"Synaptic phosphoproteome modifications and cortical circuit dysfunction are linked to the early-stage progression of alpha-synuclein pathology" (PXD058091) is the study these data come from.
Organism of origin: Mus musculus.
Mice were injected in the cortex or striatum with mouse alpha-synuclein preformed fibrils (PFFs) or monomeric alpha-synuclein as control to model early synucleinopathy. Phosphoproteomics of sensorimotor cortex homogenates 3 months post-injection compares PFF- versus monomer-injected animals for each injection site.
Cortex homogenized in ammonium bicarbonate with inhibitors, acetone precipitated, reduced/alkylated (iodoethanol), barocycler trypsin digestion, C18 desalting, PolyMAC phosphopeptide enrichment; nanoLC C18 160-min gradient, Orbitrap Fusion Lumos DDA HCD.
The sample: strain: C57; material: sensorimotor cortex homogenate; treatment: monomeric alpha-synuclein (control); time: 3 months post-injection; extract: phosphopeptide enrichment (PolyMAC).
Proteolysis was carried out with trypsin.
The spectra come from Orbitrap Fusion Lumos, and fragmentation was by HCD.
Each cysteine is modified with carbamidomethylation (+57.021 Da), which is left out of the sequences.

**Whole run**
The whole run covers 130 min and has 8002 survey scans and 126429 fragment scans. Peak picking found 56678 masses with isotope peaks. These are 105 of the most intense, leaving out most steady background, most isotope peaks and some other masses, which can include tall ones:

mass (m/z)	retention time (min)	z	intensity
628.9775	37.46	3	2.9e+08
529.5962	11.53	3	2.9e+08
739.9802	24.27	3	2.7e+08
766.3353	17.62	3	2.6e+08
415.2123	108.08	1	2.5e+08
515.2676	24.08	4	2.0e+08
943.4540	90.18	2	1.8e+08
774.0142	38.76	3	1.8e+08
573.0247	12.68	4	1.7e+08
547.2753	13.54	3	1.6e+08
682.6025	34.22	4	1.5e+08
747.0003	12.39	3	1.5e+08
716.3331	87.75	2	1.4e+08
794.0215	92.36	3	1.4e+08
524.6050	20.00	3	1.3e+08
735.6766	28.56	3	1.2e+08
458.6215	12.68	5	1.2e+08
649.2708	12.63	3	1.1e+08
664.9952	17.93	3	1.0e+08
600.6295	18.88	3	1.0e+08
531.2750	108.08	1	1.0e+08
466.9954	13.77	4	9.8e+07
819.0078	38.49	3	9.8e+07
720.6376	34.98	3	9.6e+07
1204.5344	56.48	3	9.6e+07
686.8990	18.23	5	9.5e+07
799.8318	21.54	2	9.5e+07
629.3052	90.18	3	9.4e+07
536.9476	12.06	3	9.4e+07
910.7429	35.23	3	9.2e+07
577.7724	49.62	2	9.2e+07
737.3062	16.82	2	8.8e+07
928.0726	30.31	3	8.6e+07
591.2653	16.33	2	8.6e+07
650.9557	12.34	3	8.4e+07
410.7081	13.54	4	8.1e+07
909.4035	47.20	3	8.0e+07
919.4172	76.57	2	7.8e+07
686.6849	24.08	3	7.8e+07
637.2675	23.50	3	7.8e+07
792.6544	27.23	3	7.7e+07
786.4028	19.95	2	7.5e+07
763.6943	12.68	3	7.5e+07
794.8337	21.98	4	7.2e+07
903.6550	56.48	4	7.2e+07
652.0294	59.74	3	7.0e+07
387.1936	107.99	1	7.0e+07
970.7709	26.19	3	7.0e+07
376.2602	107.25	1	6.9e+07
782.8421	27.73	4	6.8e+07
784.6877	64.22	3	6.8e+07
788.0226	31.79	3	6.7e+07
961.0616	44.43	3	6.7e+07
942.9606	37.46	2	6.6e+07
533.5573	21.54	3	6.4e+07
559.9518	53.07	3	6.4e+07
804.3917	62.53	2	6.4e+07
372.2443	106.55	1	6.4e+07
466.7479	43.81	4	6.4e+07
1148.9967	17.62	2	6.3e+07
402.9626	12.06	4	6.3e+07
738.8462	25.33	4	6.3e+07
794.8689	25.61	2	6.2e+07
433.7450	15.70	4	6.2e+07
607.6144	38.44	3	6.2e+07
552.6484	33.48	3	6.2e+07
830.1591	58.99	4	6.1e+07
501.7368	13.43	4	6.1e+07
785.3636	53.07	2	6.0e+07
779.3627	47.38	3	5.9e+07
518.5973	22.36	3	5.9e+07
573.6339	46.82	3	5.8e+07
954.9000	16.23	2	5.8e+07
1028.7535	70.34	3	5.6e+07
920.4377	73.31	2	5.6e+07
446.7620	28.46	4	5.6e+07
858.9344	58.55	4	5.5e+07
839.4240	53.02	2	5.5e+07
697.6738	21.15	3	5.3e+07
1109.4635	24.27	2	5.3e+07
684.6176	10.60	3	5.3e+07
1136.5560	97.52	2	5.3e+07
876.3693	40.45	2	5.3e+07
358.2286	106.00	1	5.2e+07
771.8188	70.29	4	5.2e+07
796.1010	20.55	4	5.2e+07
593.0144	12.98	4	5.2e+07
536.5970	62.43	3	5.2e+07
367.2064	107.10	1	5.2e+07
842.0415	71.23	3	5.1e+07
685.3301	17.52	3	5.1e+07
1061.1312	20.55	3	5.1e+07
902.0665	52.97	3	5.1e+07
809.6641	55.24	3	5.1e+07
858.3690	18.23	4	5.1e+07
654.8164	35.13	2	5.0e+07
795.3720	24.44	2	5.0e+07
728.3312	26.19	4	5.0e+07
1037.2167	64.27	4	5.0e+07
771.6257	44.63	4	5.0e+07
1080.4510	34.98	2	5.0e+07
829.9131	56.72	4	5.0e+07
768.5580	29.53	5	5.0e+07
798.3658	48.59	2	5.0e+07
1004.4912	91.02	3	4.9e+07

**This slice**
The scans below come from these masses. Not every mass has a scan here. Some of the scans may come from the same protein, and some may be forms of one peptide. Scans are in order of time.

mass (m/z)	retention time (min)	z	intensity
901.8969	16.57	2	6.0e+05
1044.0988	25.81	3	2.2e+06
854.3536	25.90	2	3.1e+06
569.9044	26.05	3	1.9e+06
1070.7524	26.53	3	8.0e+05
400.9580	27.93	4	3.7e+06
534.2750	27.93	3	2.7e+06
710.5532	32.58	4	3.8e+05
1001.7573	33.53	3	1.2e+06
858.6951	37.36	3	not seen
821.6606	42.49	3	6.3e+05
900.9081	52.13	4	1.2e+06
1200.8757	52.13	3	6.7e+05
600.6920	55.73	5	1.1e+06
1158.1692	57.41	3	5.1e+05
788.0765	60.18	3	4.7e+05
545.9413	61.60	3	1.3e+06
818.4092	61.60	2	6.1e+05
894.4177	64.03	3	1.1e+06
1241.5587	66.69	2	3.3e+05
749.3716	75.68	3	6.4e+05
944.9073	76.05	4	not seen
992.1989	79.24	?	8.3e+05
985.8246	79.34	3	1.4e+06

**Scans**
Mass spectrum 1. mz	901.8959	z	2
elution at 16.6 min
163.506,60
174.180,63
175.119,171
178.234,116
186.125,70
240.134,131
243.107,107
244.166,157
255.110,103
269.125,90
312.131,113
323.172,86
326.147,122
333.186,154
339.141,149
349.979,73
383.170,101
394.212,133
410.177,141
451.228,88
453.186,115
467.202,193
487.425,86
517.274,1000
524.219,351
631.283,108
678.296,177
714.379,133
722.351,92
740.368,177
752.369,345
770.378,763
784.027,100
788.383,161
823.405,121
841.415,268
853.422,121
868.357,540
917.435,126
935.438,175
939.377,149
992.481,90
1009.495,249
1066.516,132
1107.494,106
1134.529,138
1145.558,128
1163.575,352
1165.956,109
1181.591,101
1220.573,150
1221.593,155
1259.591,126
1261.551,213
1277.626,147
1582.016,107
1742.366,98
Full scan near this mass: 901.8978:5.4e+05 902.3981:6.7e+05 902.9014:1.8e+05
Suggested sequence: AGGGGGAGGPGPAAPSS[+79.9663]PSSAR, probability 0.80; else AGGGGGAGGPGPAAPS[+79.9663]SPSSAR, probability 0.10
Protein: ubiquitinyl hydrolase 1 (Usp31, E9Q6Y8)
Ions assigned, taking the likeliest candidate: 517.27 is y5, 770.38 is y8-H3PO4, 868.36 is y8, 1163.58 is y13-H3PO4, 524.22 is b9-H2O, 841.42 is y9-H3PO4, 1009.50 is y11-H3PO4, 1261.55 is y13, 467.20 is b8-H2O, 678.30 is b11-H2O, 935.44 is b14, 175.12 is y1, 333.19 is y3, 339.14 is b6-H2O, 939.38 is y9, 1277.63 is y15-H3PO4, 410.18 is b7-H2O, 394.21 is internal PGPAA, 1066.52 is y12-H3PO4, 240.13 is internal PAA, 917.44 is b14-H2O, 631.28 is y13++, 243.11 is b4, 1107.49 is y11, 269.13 is internal GGPG, 323.17 is internal PGPA

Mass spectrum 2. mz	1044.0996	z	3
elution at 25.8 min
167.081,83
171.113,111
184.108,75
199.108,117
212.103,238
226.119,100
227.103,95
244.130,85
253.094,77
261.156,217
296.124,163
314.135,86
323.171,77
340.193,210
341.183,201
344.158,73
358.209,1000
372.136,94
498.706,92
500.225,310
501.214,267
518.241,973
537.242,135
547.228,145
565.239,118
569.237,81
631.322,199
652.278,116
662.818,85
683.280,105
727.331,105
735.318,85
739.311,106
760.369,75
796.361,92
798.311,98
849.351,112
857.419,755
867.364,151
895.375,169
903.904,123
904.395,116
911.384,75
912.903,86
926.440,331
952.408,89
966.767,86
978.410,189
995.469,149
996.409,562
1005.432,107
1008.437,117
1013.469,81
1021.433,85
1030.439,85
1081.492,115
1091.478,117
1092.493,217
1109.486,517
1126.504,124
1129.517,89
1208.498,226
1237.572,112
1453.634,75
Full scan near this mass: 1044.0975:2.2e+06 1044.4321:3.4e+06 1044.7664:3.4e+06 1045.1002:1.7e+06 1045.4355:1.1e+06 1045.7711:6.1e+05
Suggested sequence: TPDGGHSSQEIKSETSS[+79.9663]NPSS[+79.9663]PEICPNK, probability 0.55; else TPDGGHSSQEIKSETS[+79.9663]SNPSS[+79.9663]PEICPNK, probability 0.25; else TPDGGHSSQEIKSET[+79.9663]SSNPSS[+79.9663]PEICPNK, probability 0.10
Protein: Rap1 GTPase-activating protein 2 (Rap1gap2, Q5SVL6)
Ions assigned, taking the likeliest candidate: 358.21 is y3, 518.24 is y4, 857.42 is y7, 996.41 is b10, 1109.49 is b11, 926.44 is y8-H3PO4, 501.21 is y4-NH3, 212.10 is internal NP, 1208.50 is y10, 261.16 is y2, 341.18 is y3-NH3, 631.32 is y5, 296.12 is b3-H2O, 867.36 is b9, 547.23 is b6-H2O, 537.24 is a6, 565.24 is b6, 1091.48 is b11-H2O, 199.11 is b2, 652.28 is b7, 1081.49 is a11, 849.35 is b9-H2O, 1237.57 is b12, 171.11 is a2, 739.31 is b8, 727.33 is b14++, 227.10 is internal PE, 372.14 is internal CPN, 498.71 is b10++, 314.14 is b3, 912.90 is b18-H3PO4++, 662.82 is b13++, 244.13 is y2-NH3, 1013.47 is y9-H3PO4, 760.37 is y6, 184.11 is internal NP-CO, 1453.63 is b14

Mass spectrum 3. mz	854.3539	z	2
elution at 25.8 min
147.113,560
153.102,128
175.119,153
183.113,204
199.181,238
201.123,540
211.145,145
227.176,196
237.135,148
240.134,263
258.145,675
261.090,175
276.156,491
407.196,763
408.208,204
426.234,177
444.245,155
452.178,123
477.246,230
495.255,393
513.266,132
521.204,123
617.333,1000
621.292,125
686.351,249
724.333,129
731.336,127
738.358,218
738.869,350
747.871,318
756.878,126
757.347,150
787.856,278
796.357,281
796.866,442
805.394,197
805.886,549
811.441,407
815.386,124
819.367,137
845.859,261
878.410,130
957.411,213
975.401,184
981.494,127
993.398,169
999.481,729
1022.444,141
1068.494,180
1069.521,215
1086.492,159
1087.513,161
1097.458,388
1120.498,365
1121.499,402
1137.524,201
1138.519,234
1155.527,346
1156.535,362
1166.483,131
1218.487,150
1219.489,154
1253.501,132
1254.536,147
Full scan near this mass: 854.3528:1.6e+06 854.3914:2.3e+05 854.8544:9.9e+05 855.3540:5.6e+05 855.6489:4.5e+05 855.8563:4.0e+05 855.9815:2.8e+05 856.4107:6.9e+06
Suggested sequence: EVKSS[+79.9663]PSES[+79.9663]PLMEK, probability 0.95
Protein: Sodium-dependent phosphate transporter 1 (Slc20a1, Q61609)
Ions assigned: 617.33 is y5, 407.20 is y3, 999.48 is y9-H3PO4, 258.15 is y2-H2O, 147.11 is y1, 201.12 is a2, 276.16 is y2, 1097.46 is y9, 686.35 is y6-H3PO4, 426.23 is b4-H2O, 993.40 is b9-H3PO4, 444.25 is b4, 513.27 is b5-H3PO4, 1166.48 is y10-H3PO4

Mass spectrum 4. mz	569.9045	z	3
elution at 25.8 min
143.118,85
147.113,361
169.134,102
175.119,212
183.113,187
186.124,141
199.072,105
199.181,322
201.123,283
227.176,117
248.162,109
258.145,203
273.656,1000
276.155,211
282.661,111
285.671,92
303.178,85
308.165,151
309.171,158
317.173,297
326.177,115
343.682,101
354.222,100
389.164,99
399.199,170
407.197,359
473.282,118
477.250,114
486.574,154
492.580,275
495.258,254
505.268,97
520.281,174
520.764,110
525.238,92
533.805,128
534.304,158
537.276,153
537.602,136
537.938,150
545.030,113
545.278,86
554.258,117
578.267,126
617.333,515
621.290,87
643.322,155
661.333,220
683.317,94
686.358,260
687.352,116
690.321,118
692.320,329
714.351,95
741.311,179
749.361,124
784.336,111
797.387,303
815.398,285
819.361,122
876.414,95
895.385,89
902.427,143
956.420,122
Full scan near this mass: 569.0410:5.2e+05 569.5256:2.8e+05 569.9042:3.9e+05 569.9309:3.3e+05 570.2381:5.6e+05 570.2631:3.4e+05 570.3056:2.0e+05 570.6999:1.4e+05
Same neutral mass as scan 3, in a different charge state and at about the same time. Recurring here: scan 3's y1, y2, y3 and y5.
Suggested sequence: EVKSS[+79.9663]PSES[+79.9663]PLMEK, probability 0.70; else EVKS[+79.9663]SPSES[+79.9663]PLMEK, probability 0.20
Protein: Sodium-dependent phosphate transporter 1 (Slc20a1, Q61609)
Ions assigned, taking the likeliest candidate: 617.33 is y5, 147.11 is y1, 407.20 is y3, 815.40 is y7-H3PO4, 201.12 is a2, 686.36 is y6-H3PO4, 276.16 is y2, 258.15 is y2-H2O, 520.28 is y4, 309.17 is y5++, 902.43 is y8-H3PO4, 784.34 is y6, 343.68 is y6-H3PO4++, 389.16 is b7-H2O++

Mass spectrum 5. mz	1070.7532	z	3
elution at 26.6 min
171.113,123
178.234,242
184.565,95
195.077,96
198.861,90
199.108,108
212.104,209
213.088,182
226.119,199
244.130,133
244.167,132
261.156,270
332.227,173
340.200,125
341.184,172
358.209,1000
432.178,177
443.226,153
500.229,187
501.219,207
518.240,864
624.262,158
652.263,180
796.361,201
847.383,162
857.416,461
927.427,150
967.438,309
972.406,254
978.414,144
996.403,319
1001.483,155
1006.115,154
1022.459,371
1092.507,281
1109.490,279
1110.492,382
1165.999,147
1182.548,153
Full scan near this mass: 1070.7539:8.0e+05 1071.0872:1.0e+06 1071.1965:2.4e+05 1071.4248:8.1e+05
Suggested sequence: TPDGGHSSQEIKSETS[+79.9663]S[+79.9663]NPSS[+79.9663]PEICPNK, probability 0.10; else TPDGGHSSQEIKS[+79.9663]ETSS[+79.9663]NPSS[+79.9663]PEICPNK, probability 0.10; else TPDGGHSSQEIKSETSS[+79.9663]NPS[+79.9663]S[+79.9663]PEICPNK, probability 0.10; else TPDGGHSSQEIKS[+79.9663]ETSSNPS[+79.9663]S[+79.9663]PEICPNK, probability 0.05
Protein: Rap1 GTPase-activating protein 2 (Rap1gap2, Q5SVL6), if the peptide is right
Ions assigned, taking the likeliest candidate: 358.21 is y3, 518.24 is y4, 857.42 is y7, 1110.49 is b11 M+1, 996.40 is b10, 1109.49 is b11, 261.16 is y2, 212.10 is internal NP, 501.22 is y4-NH3, 500.23 is y4-H2O, 213.09 is internal PD, 652.26 is b7, 341.18 is y3-NH3, 244.13 is y2-NH3, 340.20 is y3-H2O, 171.11 is a2, 199.11 is b2

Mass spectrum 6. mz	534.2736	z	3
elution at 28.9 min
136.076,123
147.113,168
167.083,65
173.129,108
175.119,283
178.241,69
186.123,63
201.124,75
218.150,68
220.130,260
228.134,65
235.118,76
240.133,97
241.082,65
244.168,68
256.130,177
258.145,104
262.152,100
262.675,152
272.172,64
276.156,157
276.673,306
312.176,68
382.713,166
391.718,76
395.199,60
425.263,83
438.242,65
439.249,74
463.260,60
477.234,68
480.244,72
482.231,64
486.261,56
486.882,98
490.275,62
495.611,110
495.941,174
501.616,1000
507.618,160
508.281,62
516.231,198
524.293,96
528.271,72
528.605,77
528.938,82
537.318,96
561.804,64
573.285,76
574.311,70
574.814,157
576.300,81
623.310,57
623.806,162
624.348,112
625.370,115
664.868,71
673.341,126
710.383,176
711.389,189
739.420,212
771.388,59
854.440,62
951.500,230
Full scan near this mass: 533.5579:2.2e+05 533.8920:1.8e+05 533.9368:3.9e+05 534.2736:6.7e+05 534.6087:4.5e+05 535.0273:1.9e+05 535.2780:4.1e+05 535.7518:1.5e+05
Suggested sequence: RRGS[+79.9663]LPDNSILHR, probability 0.99
Protein: Sorbin and SH3 domain-containing protein 2 (Sorbs2, Q3UTJ2)
Ions assigned: 501.62 is precursor-H3PO4+++, 276.67 is b5-H3PO4++, 175.12 is y1, 220.13 is b4-H3PO4++, 951.50 is y8, 739.42 is y6, 382.71 is b7-H3PO4++, 625.37 is y5, 173.13 is internal SI-CO, 425.26 is y3, 528.94 is precursor-NH3+++ M+1, 528.61 is precursor-NH3+++, 201.12 is internal SI, 439.25 is b4-H3PO4, 528.27 is precursor-H2O+++, 664.87 is b12-H3PO4++, 312.18 is y2, 854.44 is y7

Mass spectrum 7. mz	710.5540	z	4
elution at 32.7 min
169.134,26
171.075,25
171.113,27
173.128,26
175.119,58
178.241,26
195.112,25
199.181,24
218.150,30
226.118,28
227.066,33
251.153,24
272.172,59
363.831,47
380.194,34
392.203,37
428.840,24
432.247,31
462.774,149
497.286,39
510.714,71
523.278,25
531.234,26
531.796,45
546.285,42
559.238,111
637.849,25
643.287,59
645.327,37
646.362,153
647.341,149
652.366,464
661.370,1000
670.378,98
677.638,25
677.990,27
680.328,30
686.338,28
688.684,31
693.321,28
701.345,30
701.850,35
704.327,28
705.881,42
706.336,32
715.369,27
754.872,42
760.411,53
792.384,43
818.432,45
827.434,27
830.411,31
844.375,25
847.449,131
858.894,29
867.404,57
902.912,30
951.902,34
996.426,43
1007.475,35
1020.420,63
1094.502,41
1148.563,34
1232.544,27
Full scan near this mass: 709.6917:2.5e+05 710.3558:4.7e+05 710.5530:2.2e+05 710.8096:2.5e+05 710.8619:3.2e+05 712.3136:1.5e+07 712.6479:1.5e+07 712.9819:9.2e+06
Suggested sequence: GMHM[+15.9949]HQVGGS[+79.9663]PPASSTSSCSLTNDVAK, probability 0.90
Protein: Regulatory-associated protein of mTOR (Rptor, Q8K4Q0)
Ions assigned: 647.34 is y6, 847.45 is y8, 559.24 is b11-H3PO4++, 510.71 is b10-H3PO4++, 1020.42 is b10-H3PO4, 643.29 is b13-H3PO4++, 760.41 is y7, 546.29 is y5, 1094.50 is y10, 1007.48 is y9, 830.41 is y8-NH3, 432.25 is y4, 218.15 is y2

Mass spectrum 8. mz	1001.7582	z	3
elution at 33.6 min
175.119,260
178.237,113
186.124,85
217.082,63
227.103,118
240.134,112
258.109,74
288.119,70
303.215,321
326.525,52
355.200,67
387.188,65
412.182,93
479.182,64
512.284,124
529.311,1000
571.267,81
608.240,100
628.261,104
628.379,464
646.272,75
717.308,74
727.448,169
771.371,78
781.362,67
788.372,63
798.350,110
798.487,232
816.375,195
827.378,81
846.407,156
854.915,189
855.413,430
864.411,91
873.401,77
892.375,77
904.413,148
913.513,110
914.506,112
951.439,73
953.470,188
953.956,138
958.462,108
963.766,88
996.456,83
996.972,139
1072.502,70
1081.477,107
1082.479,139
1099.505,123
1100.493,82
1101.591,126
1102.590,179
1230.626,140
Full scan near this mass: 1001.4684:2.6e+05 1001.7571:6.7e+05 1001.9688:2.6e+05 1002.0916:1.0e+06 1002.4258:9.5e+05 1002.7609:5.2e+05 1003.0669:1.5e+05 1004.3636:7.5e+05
Suggested sequence: EN[+0.9840]GKS[+79.9663]EAVGPEPGS[+79.9663]SGEETSDAVVPEKR, probability 0.90
Protein: Protein FAM13C (Fam13c, Q9DBR2)
Ions assigned: 529.31 is y4, 628.38 is y5, 303.22 is y2, 175.12 is y1, 798.49 is y7, 727.45 is y6, 1230.63 is y11, 1082.48 is b11-H3PO4 M+1, 1101.59 is y10, 512.28 is y4-NH3, 227.10 is internal PE, 913.51 is y8, 1081.48 is b11-H3PO4, 628.26 is b6-H3PO4, 412.18 is b4-H2O, 186.12 is internal GK, 355.20 is internal PEK, 217.08 is a2

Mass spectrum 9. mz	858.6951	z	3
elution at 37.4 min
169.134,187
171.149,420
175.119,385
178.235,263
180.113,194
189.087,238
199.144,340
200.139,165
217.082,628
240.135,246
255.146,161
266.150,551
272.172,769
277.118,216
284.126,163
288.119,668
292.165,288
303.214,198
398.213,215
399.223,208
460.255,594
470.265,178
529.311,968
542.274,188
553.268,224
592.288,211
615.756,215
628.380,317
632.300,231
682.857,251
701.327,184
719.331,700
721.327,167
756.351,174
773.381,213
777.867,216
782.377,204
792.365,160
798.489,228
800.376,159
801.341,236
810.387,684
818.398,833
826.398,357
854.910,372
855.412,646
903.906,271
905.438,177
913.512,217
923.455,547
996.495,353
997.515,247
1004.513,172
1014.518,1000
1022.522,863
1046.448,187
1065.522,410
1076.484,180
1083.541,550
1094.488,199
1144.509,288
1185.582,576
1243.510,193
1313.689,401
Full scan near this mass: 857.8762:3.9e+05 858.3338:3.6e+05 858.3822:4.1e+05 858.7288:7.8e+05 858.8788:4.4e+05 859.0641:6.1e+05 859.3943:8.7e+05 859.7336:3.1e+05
Suggested sequence: SEAVGPEPGSSGEET[+79.9663]S[+79.9663]DAVVPEKR, probability 0.20; else SEAVGPEPGS[+79.9663]SGEET[+79.9663]SDAVVPEKR, probability 0.15; else SEAVGPEPGS[+79.9663]S[+79.9663]GEETSDAVVPEKR, probability 0.15; else SEAVGPEPGS[+79.9663]SGEETS[+79.9663]DAVVPEKR, probability 0.15
Protein: Protein FAM13C (Fam13c, Q9DBR2), if the peptide is right
Ions assigned, taking the likeliest candidate: 529.31 is y4, 288.12 is b3, 217.08 is b2, 175.12 is y1, 628.38 is y5, 903.91 is y17-H3PO4++, 189.09 is a2, 798.49 is y7, 913.51 is y8, 303.21 is y2, 1243.51 is y10-H2O

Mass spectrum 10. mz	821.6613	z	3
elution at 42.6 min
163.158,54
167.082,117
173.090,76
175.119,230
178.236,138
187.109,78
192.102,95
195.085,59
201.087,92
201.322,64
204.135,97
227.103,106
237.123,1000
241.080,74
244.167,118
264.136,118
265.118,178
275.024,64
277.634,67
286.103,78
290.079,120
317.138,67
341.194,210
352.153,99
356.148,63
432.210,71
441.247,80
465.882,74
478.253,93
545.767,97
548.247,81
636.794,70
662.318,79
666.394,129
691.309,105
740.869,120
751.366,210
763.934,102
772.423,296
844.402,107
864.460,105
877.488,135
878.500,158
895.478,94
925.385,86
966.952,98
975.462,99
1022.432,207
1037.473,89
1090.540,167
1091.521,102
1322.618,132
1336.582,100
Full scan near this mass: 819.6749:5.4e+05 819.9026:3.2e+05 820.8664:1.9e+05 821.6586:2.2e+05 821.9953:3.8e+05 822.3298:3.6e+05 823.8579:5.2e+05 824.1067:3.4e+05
Suggested sequence: TYSECEDGTYS[+79.9663]PEISWHHGK, probability 0.80
Protein: Phosphatidylserine synthase 1 (Ptdss1, Q99LH2), if the peptide is right
Ions assigned: 237.12 is a2, 341.19 is y3, 751.37 is y6, 265.12 is b2, 1090.54 is y9, 1322.62 is y11-H3PO4, 864.46 is y7, 975.46 is y8-H2O, 352.15 is b3, 545.77 is y9++, 204.14 is y2, 478.25 is y4, 187.11 is y2-NH3

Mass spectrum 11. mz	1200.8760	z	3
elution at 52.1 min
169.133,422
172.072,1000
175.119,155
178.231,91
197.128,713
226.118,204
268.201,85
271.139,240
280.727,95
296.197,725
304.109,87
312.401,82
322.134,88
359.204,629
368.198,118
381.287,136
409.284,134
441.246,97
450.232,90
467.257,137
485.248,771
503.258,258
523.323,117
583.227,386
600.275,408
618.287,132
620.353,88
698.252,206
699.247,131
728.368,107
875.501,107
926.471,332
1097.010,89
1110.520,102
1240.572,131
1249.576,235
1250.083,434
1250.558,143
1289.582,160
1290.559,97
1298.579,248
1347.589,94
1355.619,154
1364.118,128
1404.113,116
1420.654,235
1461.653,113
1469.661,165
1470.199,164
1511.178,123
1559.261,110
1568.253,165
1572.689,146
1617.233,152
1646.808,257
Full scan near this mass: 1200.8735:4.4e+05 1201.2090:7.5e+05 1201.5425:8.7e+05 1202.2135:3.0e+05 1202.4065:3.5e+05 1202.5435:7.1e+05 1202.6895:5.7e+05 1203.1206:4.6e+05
Suggested sequence: GNVPVVLNNPY[+79.9663]SENEQSPASGKQSPTKN[+0.9840]GS[+79.9663]PSR, probability 0.90
Protein: Nitric oxide synthase 1 (Nos1, Q9Z0J4)
Ions assigned: 172.07 is b2, 485.25 is y5-H3PO4, 296.20 is internal VPV, 197.13 is internal VP, 359.20 is y3, 169.13 is internal VP-CO, 600.28 is y6-H3PO4, 583.23 is y5, 926.47 is y9-H3PO4, 1298.58 is y24-H3PO4++, 271.14 is b3, 698.25 is y6, 1568.25 is y29-H3PO4++, 175.12 is y1, 1617.23 is y29++, 1572.69 is b30-H3PO4++, 467.26 is b5, 409.28 is internal PVVL, 368.20 is b4, 523.32 is internal PVVLN, 728.37 is y7-H3PO4, 441.25 is internal VLNN, 450.23 is b5-NH3

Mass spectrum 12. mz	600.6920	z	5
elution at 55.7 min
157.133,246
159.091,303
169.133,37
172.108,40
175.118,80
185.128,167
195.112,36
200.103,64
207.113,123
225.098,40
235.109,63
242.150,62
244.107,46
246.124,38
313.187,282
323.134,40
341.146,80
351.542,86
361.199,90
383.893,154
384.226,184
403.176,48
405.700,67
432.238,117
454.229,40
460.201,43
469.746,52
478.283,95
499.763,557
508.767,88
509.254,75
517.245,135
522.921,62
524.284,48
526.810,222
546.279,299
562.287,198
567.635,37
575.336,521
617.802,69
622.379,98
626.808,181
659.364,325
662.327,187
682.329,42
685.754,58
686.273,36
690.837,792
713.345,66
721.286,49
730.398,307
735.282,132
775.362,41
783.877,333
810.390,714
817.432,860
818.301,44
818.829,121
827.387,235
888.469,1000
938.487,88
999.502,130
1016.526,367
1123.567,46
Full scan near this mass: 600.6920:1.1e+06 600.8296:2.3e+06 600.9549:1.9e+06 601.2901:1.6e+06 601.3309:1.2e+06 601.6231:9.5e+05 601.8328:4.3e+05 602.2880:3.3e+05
Suggested sequence: SHSDN[+0.9840]GT[+79.9663]DAFKEVPSPVPPPHVPPRPR isolated at M+1, probability 0.30
Protein: Sorbin and SH3 domain-containing protein 2 (Sorbs2, Q3UTJ2), if the peptide is right
Ions assigned: 575.34 is y10++, 526.81 is y9++, 384.23 is y10+++ M+1, 383.89 is y10+++, 735.28 is b13++, 622.38 is y5, 478.28 is y8++, 351.54 is y9+++, 175.12 is y1, 685.75 is b12++, 225.10 is b2

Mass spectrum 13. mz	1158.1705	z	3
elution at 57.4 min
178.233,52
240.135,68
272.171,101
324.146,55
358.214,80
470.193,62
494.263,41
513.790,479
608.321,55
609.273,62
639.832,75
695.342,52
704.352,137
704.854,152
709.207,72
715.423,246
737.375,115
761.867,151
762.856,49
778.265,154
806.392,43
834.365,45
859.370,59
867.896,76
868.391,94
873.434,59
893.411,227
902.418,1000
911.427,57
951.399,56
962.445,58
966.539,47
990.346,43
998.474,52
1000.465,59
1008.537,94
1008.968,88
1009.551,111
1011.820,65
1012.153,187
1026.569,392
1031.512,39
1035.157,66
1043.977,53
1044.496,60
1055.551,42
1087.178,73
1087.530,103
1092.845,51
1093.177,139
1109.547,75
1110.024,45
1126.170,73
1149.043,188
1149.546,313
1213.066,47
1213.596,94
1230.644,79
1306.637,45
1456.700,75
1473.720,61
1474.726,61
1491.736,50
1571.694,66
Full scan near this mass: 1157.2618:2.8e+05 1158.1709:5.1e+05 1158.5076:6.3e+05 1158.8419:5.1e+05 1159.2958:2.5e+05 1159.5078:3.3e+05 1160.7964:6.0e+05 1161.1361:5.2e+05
Suggested sequence: SSS[+79.9663]PTSHWKPLAPDPS[+79.9663]DDEHDPVDSISRPR, probability 0.40; else S[+79.9663]SSPTSHWKPLAPDPS[+79.9663]DDEHDPVDSISRPR, probability 0.15; else SSSPTS[+79.9663]HWKPLAPDPS[+79.9663]DDEHDPVDSISRPR, probability 0.10; else SS[+79.9663]SPTSHWKPLAPDPS[+79.9663]DDEHDPVDSISRPR, probability 0.10
Protein: Unconventional myosin-XVIIIa (Myo18a, Q9JMH9), if the peptide is right
Ions assigned, taking the likeliest candidate: 902.42 is y16-H3PO4++, 513.79 is y9++, 1026.57 is y9, 1149.55 is y21-H3PO4++ M+1, 715.42 is y6, 1149.04 is y21-H3PO4++, 704.85 is y12++ M+1, 761.87 is y13++, 704.35 is y12++, 737.38 is internal PTSHWK, 1009.55 is y9-NH3, 272.17 is y2, 358.21 is y6++, 639.83 is y11++, 1571.69 is b14, 1474.73 is b14-H3PO4 M+1, 1473.72 is b14-H3PO4, 951.40 is y16++, 324.15 is internal HW, 1043.98 is y19-H3PO4++, 695.34 is y12-H2O++, 494.26 is internal PLAPD

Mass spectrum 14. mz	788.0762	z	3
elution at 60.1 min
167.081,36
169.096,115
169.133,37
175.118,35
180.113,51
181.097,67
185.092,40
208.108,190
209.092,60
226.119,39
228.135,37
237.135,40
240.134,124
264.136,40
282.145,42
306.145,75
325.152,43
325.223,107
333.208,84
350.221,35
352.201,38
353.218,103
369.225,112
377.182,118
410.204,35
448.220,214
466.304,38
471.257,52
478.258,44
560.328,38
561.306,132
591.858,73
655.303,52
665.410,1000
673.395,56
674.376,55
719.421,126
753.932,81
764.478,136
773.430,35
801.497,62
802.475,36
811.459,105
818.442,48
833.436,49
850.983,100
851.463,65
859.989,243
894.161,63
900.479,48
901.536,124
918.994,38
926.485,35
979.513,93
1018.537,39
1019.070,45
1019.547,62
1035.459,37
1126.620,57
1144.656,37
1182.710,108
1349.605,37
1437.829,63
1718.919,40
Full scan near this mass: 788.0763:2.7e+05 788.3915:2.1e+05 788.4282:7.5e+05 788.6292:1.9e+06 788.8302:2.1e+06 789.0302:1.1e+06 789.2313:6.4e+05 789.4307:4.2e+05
Suggested sequence: EPIDLRVKPT[+79.9663]NSM[+15.9949]IDRKPR isolated at M+1, probability 0.30; else EPIDLRVKPTNS[+79.9663]M[+15.9949]IDRKPR isolated at M+1, probability 0.30
Protein: Neural cell adhesion molecule L1 (L1cam, P11627), if the peptide is right
Ions assigned, taking the likeliest candidate: 1019.55 is y8 M+1, 209.09 is b2-H2O, 1019.07 is y17-H3PO4++, 1018.54 is y8, 175.12 is y1

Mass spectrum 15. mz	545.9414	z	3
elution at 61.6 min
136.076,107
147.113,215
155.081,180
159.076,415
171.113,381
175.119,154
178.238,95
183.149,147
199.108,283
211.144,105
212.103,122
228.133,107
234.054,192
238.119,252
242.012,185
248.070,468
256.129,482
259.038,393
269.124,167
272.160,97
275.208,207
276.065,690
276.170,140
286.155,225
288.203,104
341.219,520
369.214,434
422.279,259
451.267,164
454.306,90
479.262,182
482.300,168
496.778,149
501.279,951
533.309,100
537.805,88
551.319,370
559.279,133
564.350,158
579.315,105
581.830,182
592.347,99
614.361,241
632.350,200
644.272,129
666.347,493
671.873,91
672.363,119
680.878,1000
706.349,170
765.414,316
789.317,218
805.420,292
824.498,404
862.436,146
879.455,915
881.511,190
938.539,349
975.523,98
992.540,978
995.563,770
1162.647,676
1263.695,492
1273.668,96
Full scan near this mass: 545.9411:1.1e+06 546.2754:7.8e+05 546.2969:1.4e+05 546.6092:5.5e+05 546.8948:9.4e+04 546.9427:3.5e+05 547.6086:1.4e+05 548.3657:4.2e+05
Suggested sequence: DCPTGILNVDEFKK, probability 0.99
Protein: Neuron-specific calcium-binding protein hippocalcin (Hpca, P84075)
Ions assigned: 680.88 is y12++, 992.54 is y8, 879.46 is y7, 276.07 is b2, 1162.65 is y10, 341.22 is internal ILN, 666.35 is y5, 1263.70 is y11, 256.13 is internal PTG, 248.07 is a2, 369.21 is internal PTGI, 159.08 is internal TG, 171.11 is internal GI, 551.32 is y4, 765.41 is y6, 199.11 is internal PT, 422.28 is y3, 238.12 is internal PTG-H2O, 147.11 is y1, 275.21 is y2, 632.35 is y11++, 581.83 is y10++, 482.30 is internal PTGIL, 496.78 is y8++, 862.44 is y7-NH3, 276.17 is internal FK, 644.27 is b6, 672.36 is y12-NH3++, 228.13 is internal LN, 533.31 is y4-H2O, 975.52 is y8-NH3, 272.16 is internal TGI, 671.87 is y12-H2O++

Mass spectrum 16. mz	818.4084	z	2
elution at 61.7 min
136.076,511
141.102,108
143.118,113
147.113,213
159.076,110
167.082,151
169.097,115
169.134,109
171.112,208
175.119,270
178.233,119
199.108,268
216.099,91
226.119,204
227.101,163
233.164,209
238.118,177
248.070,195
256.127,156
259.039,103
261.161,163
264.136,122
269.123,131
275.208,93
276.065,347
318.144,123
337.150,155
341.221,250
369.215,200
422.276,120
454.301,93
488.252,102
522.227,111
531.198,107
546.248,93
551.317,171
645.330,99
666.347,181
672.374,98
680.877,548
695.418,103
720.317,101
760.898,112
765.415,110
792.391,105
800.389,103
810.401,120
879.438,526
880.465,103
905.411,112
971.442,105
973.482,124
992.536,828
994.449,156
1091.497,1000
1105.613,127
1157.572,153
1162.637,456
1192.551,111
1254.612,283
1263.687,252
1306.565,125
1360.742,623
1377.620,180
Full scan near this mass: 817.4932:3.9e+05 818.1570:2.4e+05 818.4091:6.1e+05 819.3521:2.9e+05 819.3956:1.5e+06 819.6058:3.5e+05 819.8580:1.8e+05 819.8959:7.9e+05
The same neutral mass as scan 15, in a different charge state and at about the same time. The peaks in common include scan 15's y3, y4, y5, y6, y8, y10, y11 and y12++.
Suggested sequence: DCPTGILNVDEFKK, probability 0.99
Protein: Neuron-specific calcium-binding protein hippocalcin (Hpca, P84075)
Ions assigned: 992.54 is y8, 1360.74 is y12, 680.88 is y12++, 1162.64 is y10, 276.07 is b2, 1263.69 is y11, 341.22 is internal ILN, 147.11 is y1, 369.22 is internal PTGI, 248.07 is a2, 666.35 is y5, 238.12 is internal PTG-H2O, 551.32 is y4, 256.13 is internal PTG, 1105.61 is y9, 422.28 is y3, 760.90 is y13++, 765.42 is y6, 488.25 is y8-NH3++, 672.37 is y12-NH3++, 275.21 is y2
Probable co-eluting peptide: IFANTPDSGCVLGMR (2+, m/z 819.40): 175.12 is y1, 261.16 is b2, 994.45 is y9, 1091.50 is y10, 1192.55 is y11, 1377.62 is y13

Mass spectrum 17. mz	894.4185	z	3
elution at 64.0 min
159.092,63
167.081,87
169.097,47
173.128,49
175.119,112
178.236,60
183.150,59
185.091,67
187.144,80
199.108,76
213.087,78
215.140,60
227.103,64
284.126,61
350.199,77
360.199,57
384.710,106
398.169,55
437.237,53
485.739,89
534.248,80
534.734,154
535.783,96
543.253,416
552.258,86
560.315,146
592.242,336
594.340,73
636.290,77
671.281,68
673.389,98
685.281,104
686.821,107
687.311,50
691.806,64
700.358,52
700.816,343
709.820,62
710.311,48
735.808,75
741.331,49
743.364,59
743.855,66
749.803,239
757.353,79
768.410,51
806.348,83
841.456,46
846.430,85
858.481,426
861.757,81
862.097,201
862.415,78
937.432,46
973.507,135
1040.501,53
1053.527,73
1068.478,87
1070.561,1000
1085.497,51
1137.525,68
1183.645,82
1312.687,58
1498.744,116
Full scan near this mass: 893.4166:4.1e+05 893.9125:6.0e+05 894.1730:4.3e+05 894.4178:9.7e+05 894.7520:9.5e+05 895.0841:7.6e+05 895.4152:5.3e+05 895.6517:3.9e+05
Suggested sequence: TLGRRDS[+79.9663]SDDWEIPDGQITVGQR, probability 0.90; else TLGRRDSS[+79.9663]DDWEIPDGQITVGQR, probability 0.10
Protein: Serine/threonine-protein kinase B-raf (Braf, P28028)
Ions assigned, taking the likeliest candidate: 1070.56 is y10, 858.48 is y8, 543.25 is b10-H3PO4++, 700.82 is b12-H3PO4++, 592.24 is b10++, 749.80 is b12++, 862.10 is precursor-H3PO4+++ M+1, 560.32 is y5, 973.51 is y9, 175.12 is y1, 384.71 is b7-H3PO4++, 685.28 is b11++, 535.78 is y10++, 485.74 is b9-H3PO4++, 806.35 is b13++, 1183.65 is y11, 861.76 is precursor-H3PO4+++, 187.14 is a2, 757.35 is b13-H3PO4++, 213.09 is internal PD, 350.20 is b6++, 636.29 is b11-H3PO4++, 1053.53 is y10-NH3, 185.09 is internal PD-CO, 159.09 is immonium W, 215.14 is b2, 1312.69 is y12, 360.20 is y3, 398.17 is internal PDGQ, 1085.50 is b10-H3PO4, 768.41 is b7-H3PO4, 841.46 is y8-NH3

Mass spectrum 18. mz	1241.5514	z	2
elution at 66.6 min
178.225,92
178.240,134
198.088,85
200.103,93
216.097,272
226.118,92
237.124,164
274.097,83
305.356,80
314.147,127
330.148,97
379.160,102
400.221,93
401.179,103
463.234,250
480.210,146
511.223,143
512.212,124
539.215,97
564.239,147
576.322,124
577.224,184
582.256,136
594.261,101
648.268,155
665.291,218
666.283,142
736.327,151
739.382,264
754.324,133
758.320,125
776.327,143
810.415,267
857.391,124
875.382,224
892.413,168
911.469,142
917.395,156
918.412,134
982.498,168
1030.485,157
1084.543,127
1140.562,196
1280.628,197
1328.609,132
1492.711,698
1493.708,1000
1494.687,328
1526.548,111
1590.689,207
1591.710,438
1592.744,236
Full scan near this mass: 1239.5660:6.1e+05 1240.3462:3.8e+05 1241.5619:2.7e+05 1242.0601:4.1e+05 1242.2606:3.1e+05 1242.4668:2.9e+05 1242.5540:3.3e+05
Suggested sequence: TYNTNAQVPDS[+79.9663]AGTATAYLCGVK, probability 0.95
Protein: Alkaline phosphatase, tissue-nonspecific isozyme (Alpl, P09242)
Ions assigned: 1493.71 is y15-H3PO4 M+1, 1492.71 is y15-H3PO4, 216.10 is internal NT, 810.42 is y7, 739.38 is y6, 463.23 is y4, 875.38 is b8-NH3, 665.29 is b6, 1590.69 is y15, 1280.63 is y13-H3PO4, 1140.56 is y11, 577.22 is b5-NH3, 892.41 is b8, 982.50 is y9, 237.12 is a2, 648.27 is b6-NH3, 480.21 is b4, 776.33 is b7-NH3, 911.47 is y8, 314.15 is internal NAQ, 576.32 is y5, 401.18 is internal NTNA, 379.16 is b3, 594.26 is b5, 200.10 is internal AQ, 198.09 is internal NT-H2O

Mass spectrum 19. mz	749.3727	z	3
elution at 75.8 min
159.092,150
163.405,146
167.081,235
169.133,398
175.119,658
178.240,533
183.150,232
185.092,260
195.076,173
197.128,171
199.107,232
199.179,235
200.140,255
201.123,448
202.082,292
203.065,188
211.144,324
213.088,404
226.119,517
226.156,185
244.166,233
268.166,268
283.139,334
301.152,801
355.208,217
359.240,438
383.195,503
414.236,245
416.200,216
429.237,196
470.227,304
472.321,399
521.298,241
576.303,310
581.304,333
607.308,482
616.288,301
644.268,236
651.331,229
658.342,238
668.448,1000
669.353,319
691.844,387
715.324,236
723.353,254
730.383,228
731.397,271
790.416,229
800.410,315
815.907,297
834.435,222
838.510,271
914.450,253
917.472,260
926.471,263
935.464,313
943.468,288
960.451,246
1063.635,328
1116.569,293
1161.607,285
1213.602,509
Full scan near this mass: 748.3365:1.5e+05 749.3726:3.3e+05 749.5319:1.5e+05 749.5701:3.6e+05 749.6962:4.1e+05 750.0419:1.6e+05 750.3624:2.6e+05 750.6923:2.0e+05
Suggested sequence: NSVLSDPGLDSPQTS[+79.9663]PVILAR, probability 0.90; else NSVLSDPGLDSPQT[+79.9663]SPVILAR, probability 0.10
Protein: Rho guanine nucleotide exchange factor 11 (Arhgef11, Q68FM7)
Ions assigned, taking the likeliest candidate: 668.45 is y6, 301.15 is b3, 175.12 is y1, 383.20 is internal DPGL, 359.24 is y3, 472.32 is y4, 283.14 is b3-H2O, 581.30 is y10++, 1063.64 is y10-H3PO4, 470.23 is internal PGLDS, 616.29 is b6, 815.91 is y15++, 202.08 is b2, 1161.61 is y10, 838.51 is y8-H3PO4, 268.17 is internal PGL, 414.24 is b4

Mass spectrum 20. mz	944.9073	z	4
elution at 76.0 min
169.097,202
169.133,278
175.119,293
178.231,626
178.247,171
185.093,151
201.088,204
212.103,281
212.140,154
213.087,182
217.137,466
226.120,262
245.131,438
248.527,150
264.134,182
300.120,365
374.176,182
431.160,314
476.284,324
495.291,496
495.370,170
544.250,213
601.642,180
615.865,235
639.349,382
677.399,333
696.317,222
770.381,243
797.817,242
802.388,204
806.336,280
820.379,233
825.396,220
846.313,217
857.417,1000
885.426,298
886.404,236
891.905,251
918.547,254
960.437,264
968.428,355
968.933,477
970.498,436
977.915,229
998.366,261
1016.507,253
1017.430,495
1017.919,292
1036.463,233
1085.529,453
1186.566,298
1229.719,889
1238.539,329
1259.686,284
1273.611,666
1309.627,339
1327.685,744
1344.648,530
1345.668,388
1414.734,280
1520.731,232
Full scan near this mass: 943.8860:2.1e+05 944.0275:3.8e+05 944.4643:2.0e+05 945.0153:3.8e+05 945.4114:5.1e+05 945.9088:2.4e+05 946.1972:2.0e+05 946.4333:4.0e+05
Suggested sequence: SSSRGS[+79.9663]SEAS[+79.9663]PSRDASPGGPGGPGFASTDISMYTLSR, probability 0.10; else SSS[+79.9663]RGSSEAS[+79.9663]PSRDASPGGPGGPGFASTDISMYTLSR, probability 0.10; else S[+79.9663]SSRGSSEAS[+79.9663]PSRDASPGGPGGPGFASTDISMYTLSR, probability 0.10; else SS[+79.9663]SRGSSEAS[+79.9663]PSRDASPGGPGGPGFASTDISMYTLSR, probability 0.10
Protein: Voltage-dependent calcium channel gamma-8 subunit (Cacng8, Q8VHW2), if the peptide is right
Ions assigned, taking the likeliest candidate: 857.42 is y7, 1273.61 is y11, 1344.65 is y12, 1017.43 is b22-H3PO4++, 1085.53 is y9, 970.50 is y8, 639.35 is y5, 476.28 is y4, 1186.57 is y10, 175.12 is y1, 212.10 is internal PGG, 998.37 is b10-H3PO4, 770.38 is y6, 846.31 is b16-H2O++, 544.25 is b6-H3PO4

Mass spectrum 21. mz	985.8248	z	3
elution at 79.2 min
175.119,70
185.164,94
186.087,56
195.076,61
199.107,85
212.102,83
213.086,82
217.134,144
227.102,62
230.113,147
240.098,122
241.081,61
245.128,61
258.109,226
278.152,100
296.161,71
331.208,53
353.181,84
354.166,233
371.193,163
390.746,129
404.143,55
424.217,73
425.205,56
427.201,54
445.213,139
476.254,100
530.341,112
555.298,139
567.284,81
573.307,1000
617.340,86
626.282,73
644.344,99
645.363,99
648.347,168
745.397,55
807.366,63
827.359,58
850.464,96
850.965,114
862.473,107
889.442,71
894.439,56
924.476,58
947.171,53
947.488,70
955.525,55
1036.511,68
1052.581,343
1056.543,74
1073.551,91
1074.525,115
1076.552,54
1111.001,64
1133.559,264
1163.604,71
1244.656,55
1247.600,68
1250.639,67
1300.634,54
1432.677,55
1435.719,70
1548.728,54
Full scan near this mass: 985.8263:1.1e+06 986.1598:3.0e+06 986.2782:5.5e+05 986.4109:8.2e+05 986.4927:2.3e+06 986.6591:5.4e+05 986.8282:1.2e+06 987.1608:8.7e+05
Suggested sequence: QELANSSDVTLPDRPLS[+79.9663]PPLTAPPTMK, probability 0.90
Protein: Rap1 GTPase-activating protein 2 (Rap1gap2, Q5SVL6)
Ions assigned: 573.31 is y5, 1052.58 is y10, 354.17 is b3-NH3, 258.11 is b2, 371.19 is b3, 230.11 is a2, 555.30 is y5-H2O, 240.10 is b2-H2O, 850.97 is y16-H3PO4++ M+1, 476.25 is y4, 278.15 is y2, 644.34 is y6, 850.46 is y16-H3PO4++, 199.11 is internal PT, 353.18 is b3-H2O, 213.09 is internal PD, 424.22 is b4-H2O, 626.28 is b6-NH3, 296.16 is internal PPT, 947.49 is y17-NH3++, 241.08 is b2-NH3, 827.36 is b8-H2O, 425.21 is b4-NH3, 186.09 is internal AN, 404.14 is internal NSSD, 745.40 is y7, 955.53 is y9, 427.20 is internal PPTM

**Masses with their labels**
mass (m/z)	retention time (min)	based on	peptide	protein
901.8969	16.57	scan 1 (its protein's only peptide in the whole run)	AGGGGGAGGPGPAAPSS[+79.9663]PSSAR (site uncertain)	Usp31 (rests on one peptide)
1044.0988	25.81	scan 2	TPDGGHSSQEIKSETSS[+79.9663]NPSS[+79.9663]PEICPNK (site uncertain)	Rap1gap2
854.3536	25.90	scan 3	EVKSS[+79.9663]PSES[+79.9663]PLMEK	Slc20a1
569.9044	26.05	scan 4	EVKSS[+79.9663]PSES[+79.9663]PLMEK (site uncertain)	Slc20a1
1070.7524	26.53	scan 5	TPDGGHSSQEIKSETS[+79.9663]S[+79.9663]NPSS[+79.9663]PEICPNK (only a guess)	Rap1gap2, if the peptide is right
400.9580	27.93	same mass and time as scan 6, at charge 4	RRGS[+79.9663]LPDNSILHR	Sorbs2
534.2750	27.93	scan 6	RRGS[+79.9663]LPDNSILHR	Sorbs2
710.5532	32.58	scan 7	GMHM[+15.9949]HQVGGS[+79.9663]PPASSTSSCSLTNDVAK	Rptor
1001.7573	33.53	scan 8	EN[+0.9840]GKS[+79.9663]EAVGPEPGS[+79.9663]SGEETSDAVVPEKR	Fam13c
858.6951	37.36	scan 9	SEAVGPEPGSSGEET[+79.9663]S[+79.9663]DAVVPEKR (only a guess)	Fam13c, if the peptide is right
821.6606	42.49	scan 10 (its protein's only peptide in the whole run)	TYSECEDGTYS[+79.9663]PEISWHHGK (uncertain)	Ptdss1, if the peptide is right (rests on one peptide)
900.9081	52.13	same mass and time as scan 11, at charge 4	GNVPVVLNNPY[+79.9663]SENEQSPASGKQSPTKN[+0.9840]GS[+79.9663]PSR	Nos1
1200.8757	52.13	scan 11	GNVPVVLNNPY[+79.9663]SENEQSPASGKQSPTKN[+0.9840]GS[+79.9663]PSR	Nos1
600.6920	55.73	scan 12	SHSDN[+0.9840]GT[+79.9663]DAFKEVPSPVPPPHVPPRPR isolated at M+1 (only a guess)	Sorbs2, if the peptide is right
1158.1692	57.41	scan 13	SSS[+79.9663]PTSHWKPLAPDPS[+79.9663]DDEHDPVDSISRPR (only a guess)	Myo18a, if the peptide is right
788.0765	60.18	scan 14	EPIDLRVKPT[+79.9663]NSM[+15.9949]IDRKPR isolated at M+1 (only a guess)	L1cam, if the peptide is right
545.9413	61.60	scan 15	DCPTGILNVDEFKK	Hpca
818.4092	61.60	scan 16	DCPTGILNVDEFKK	Hpca
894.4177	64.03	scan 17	TLGRRDS[+79.9663]SDDWEIPDGQITVGQR (site uncertain)	Braf
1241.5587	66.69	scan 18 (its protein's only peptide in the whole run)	TYNTNAQVPDS[+79.9663]AGTATAYLCGVK	Alpl (rests on one peptide)
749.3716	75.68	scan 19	NSVLSDPGLDSPQTS[+79.9663]PVILAR (site uncertain)	Arhgef11
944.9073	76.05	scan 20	SSSRGS[+79.9663]SEAS[+79.9663]PSRDASPGGPGGPGFASTDISMYTLSR (only a guess)	Cacng8, if the peptide is right
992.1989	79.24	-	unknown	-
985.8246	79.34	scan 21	QELANSSDVTLPDRPLS[+79.9663]PPLTAPPTMK	Rap1gap2

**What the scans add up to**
- Scans 2 and 21: 2 peptides of Rap1 GTPase-activating protein 2 (Rap1gap2, Q5SVL6). These scans cover residues 10-36 and 574-601 of its 712 residues. Scan 5 may belong here too.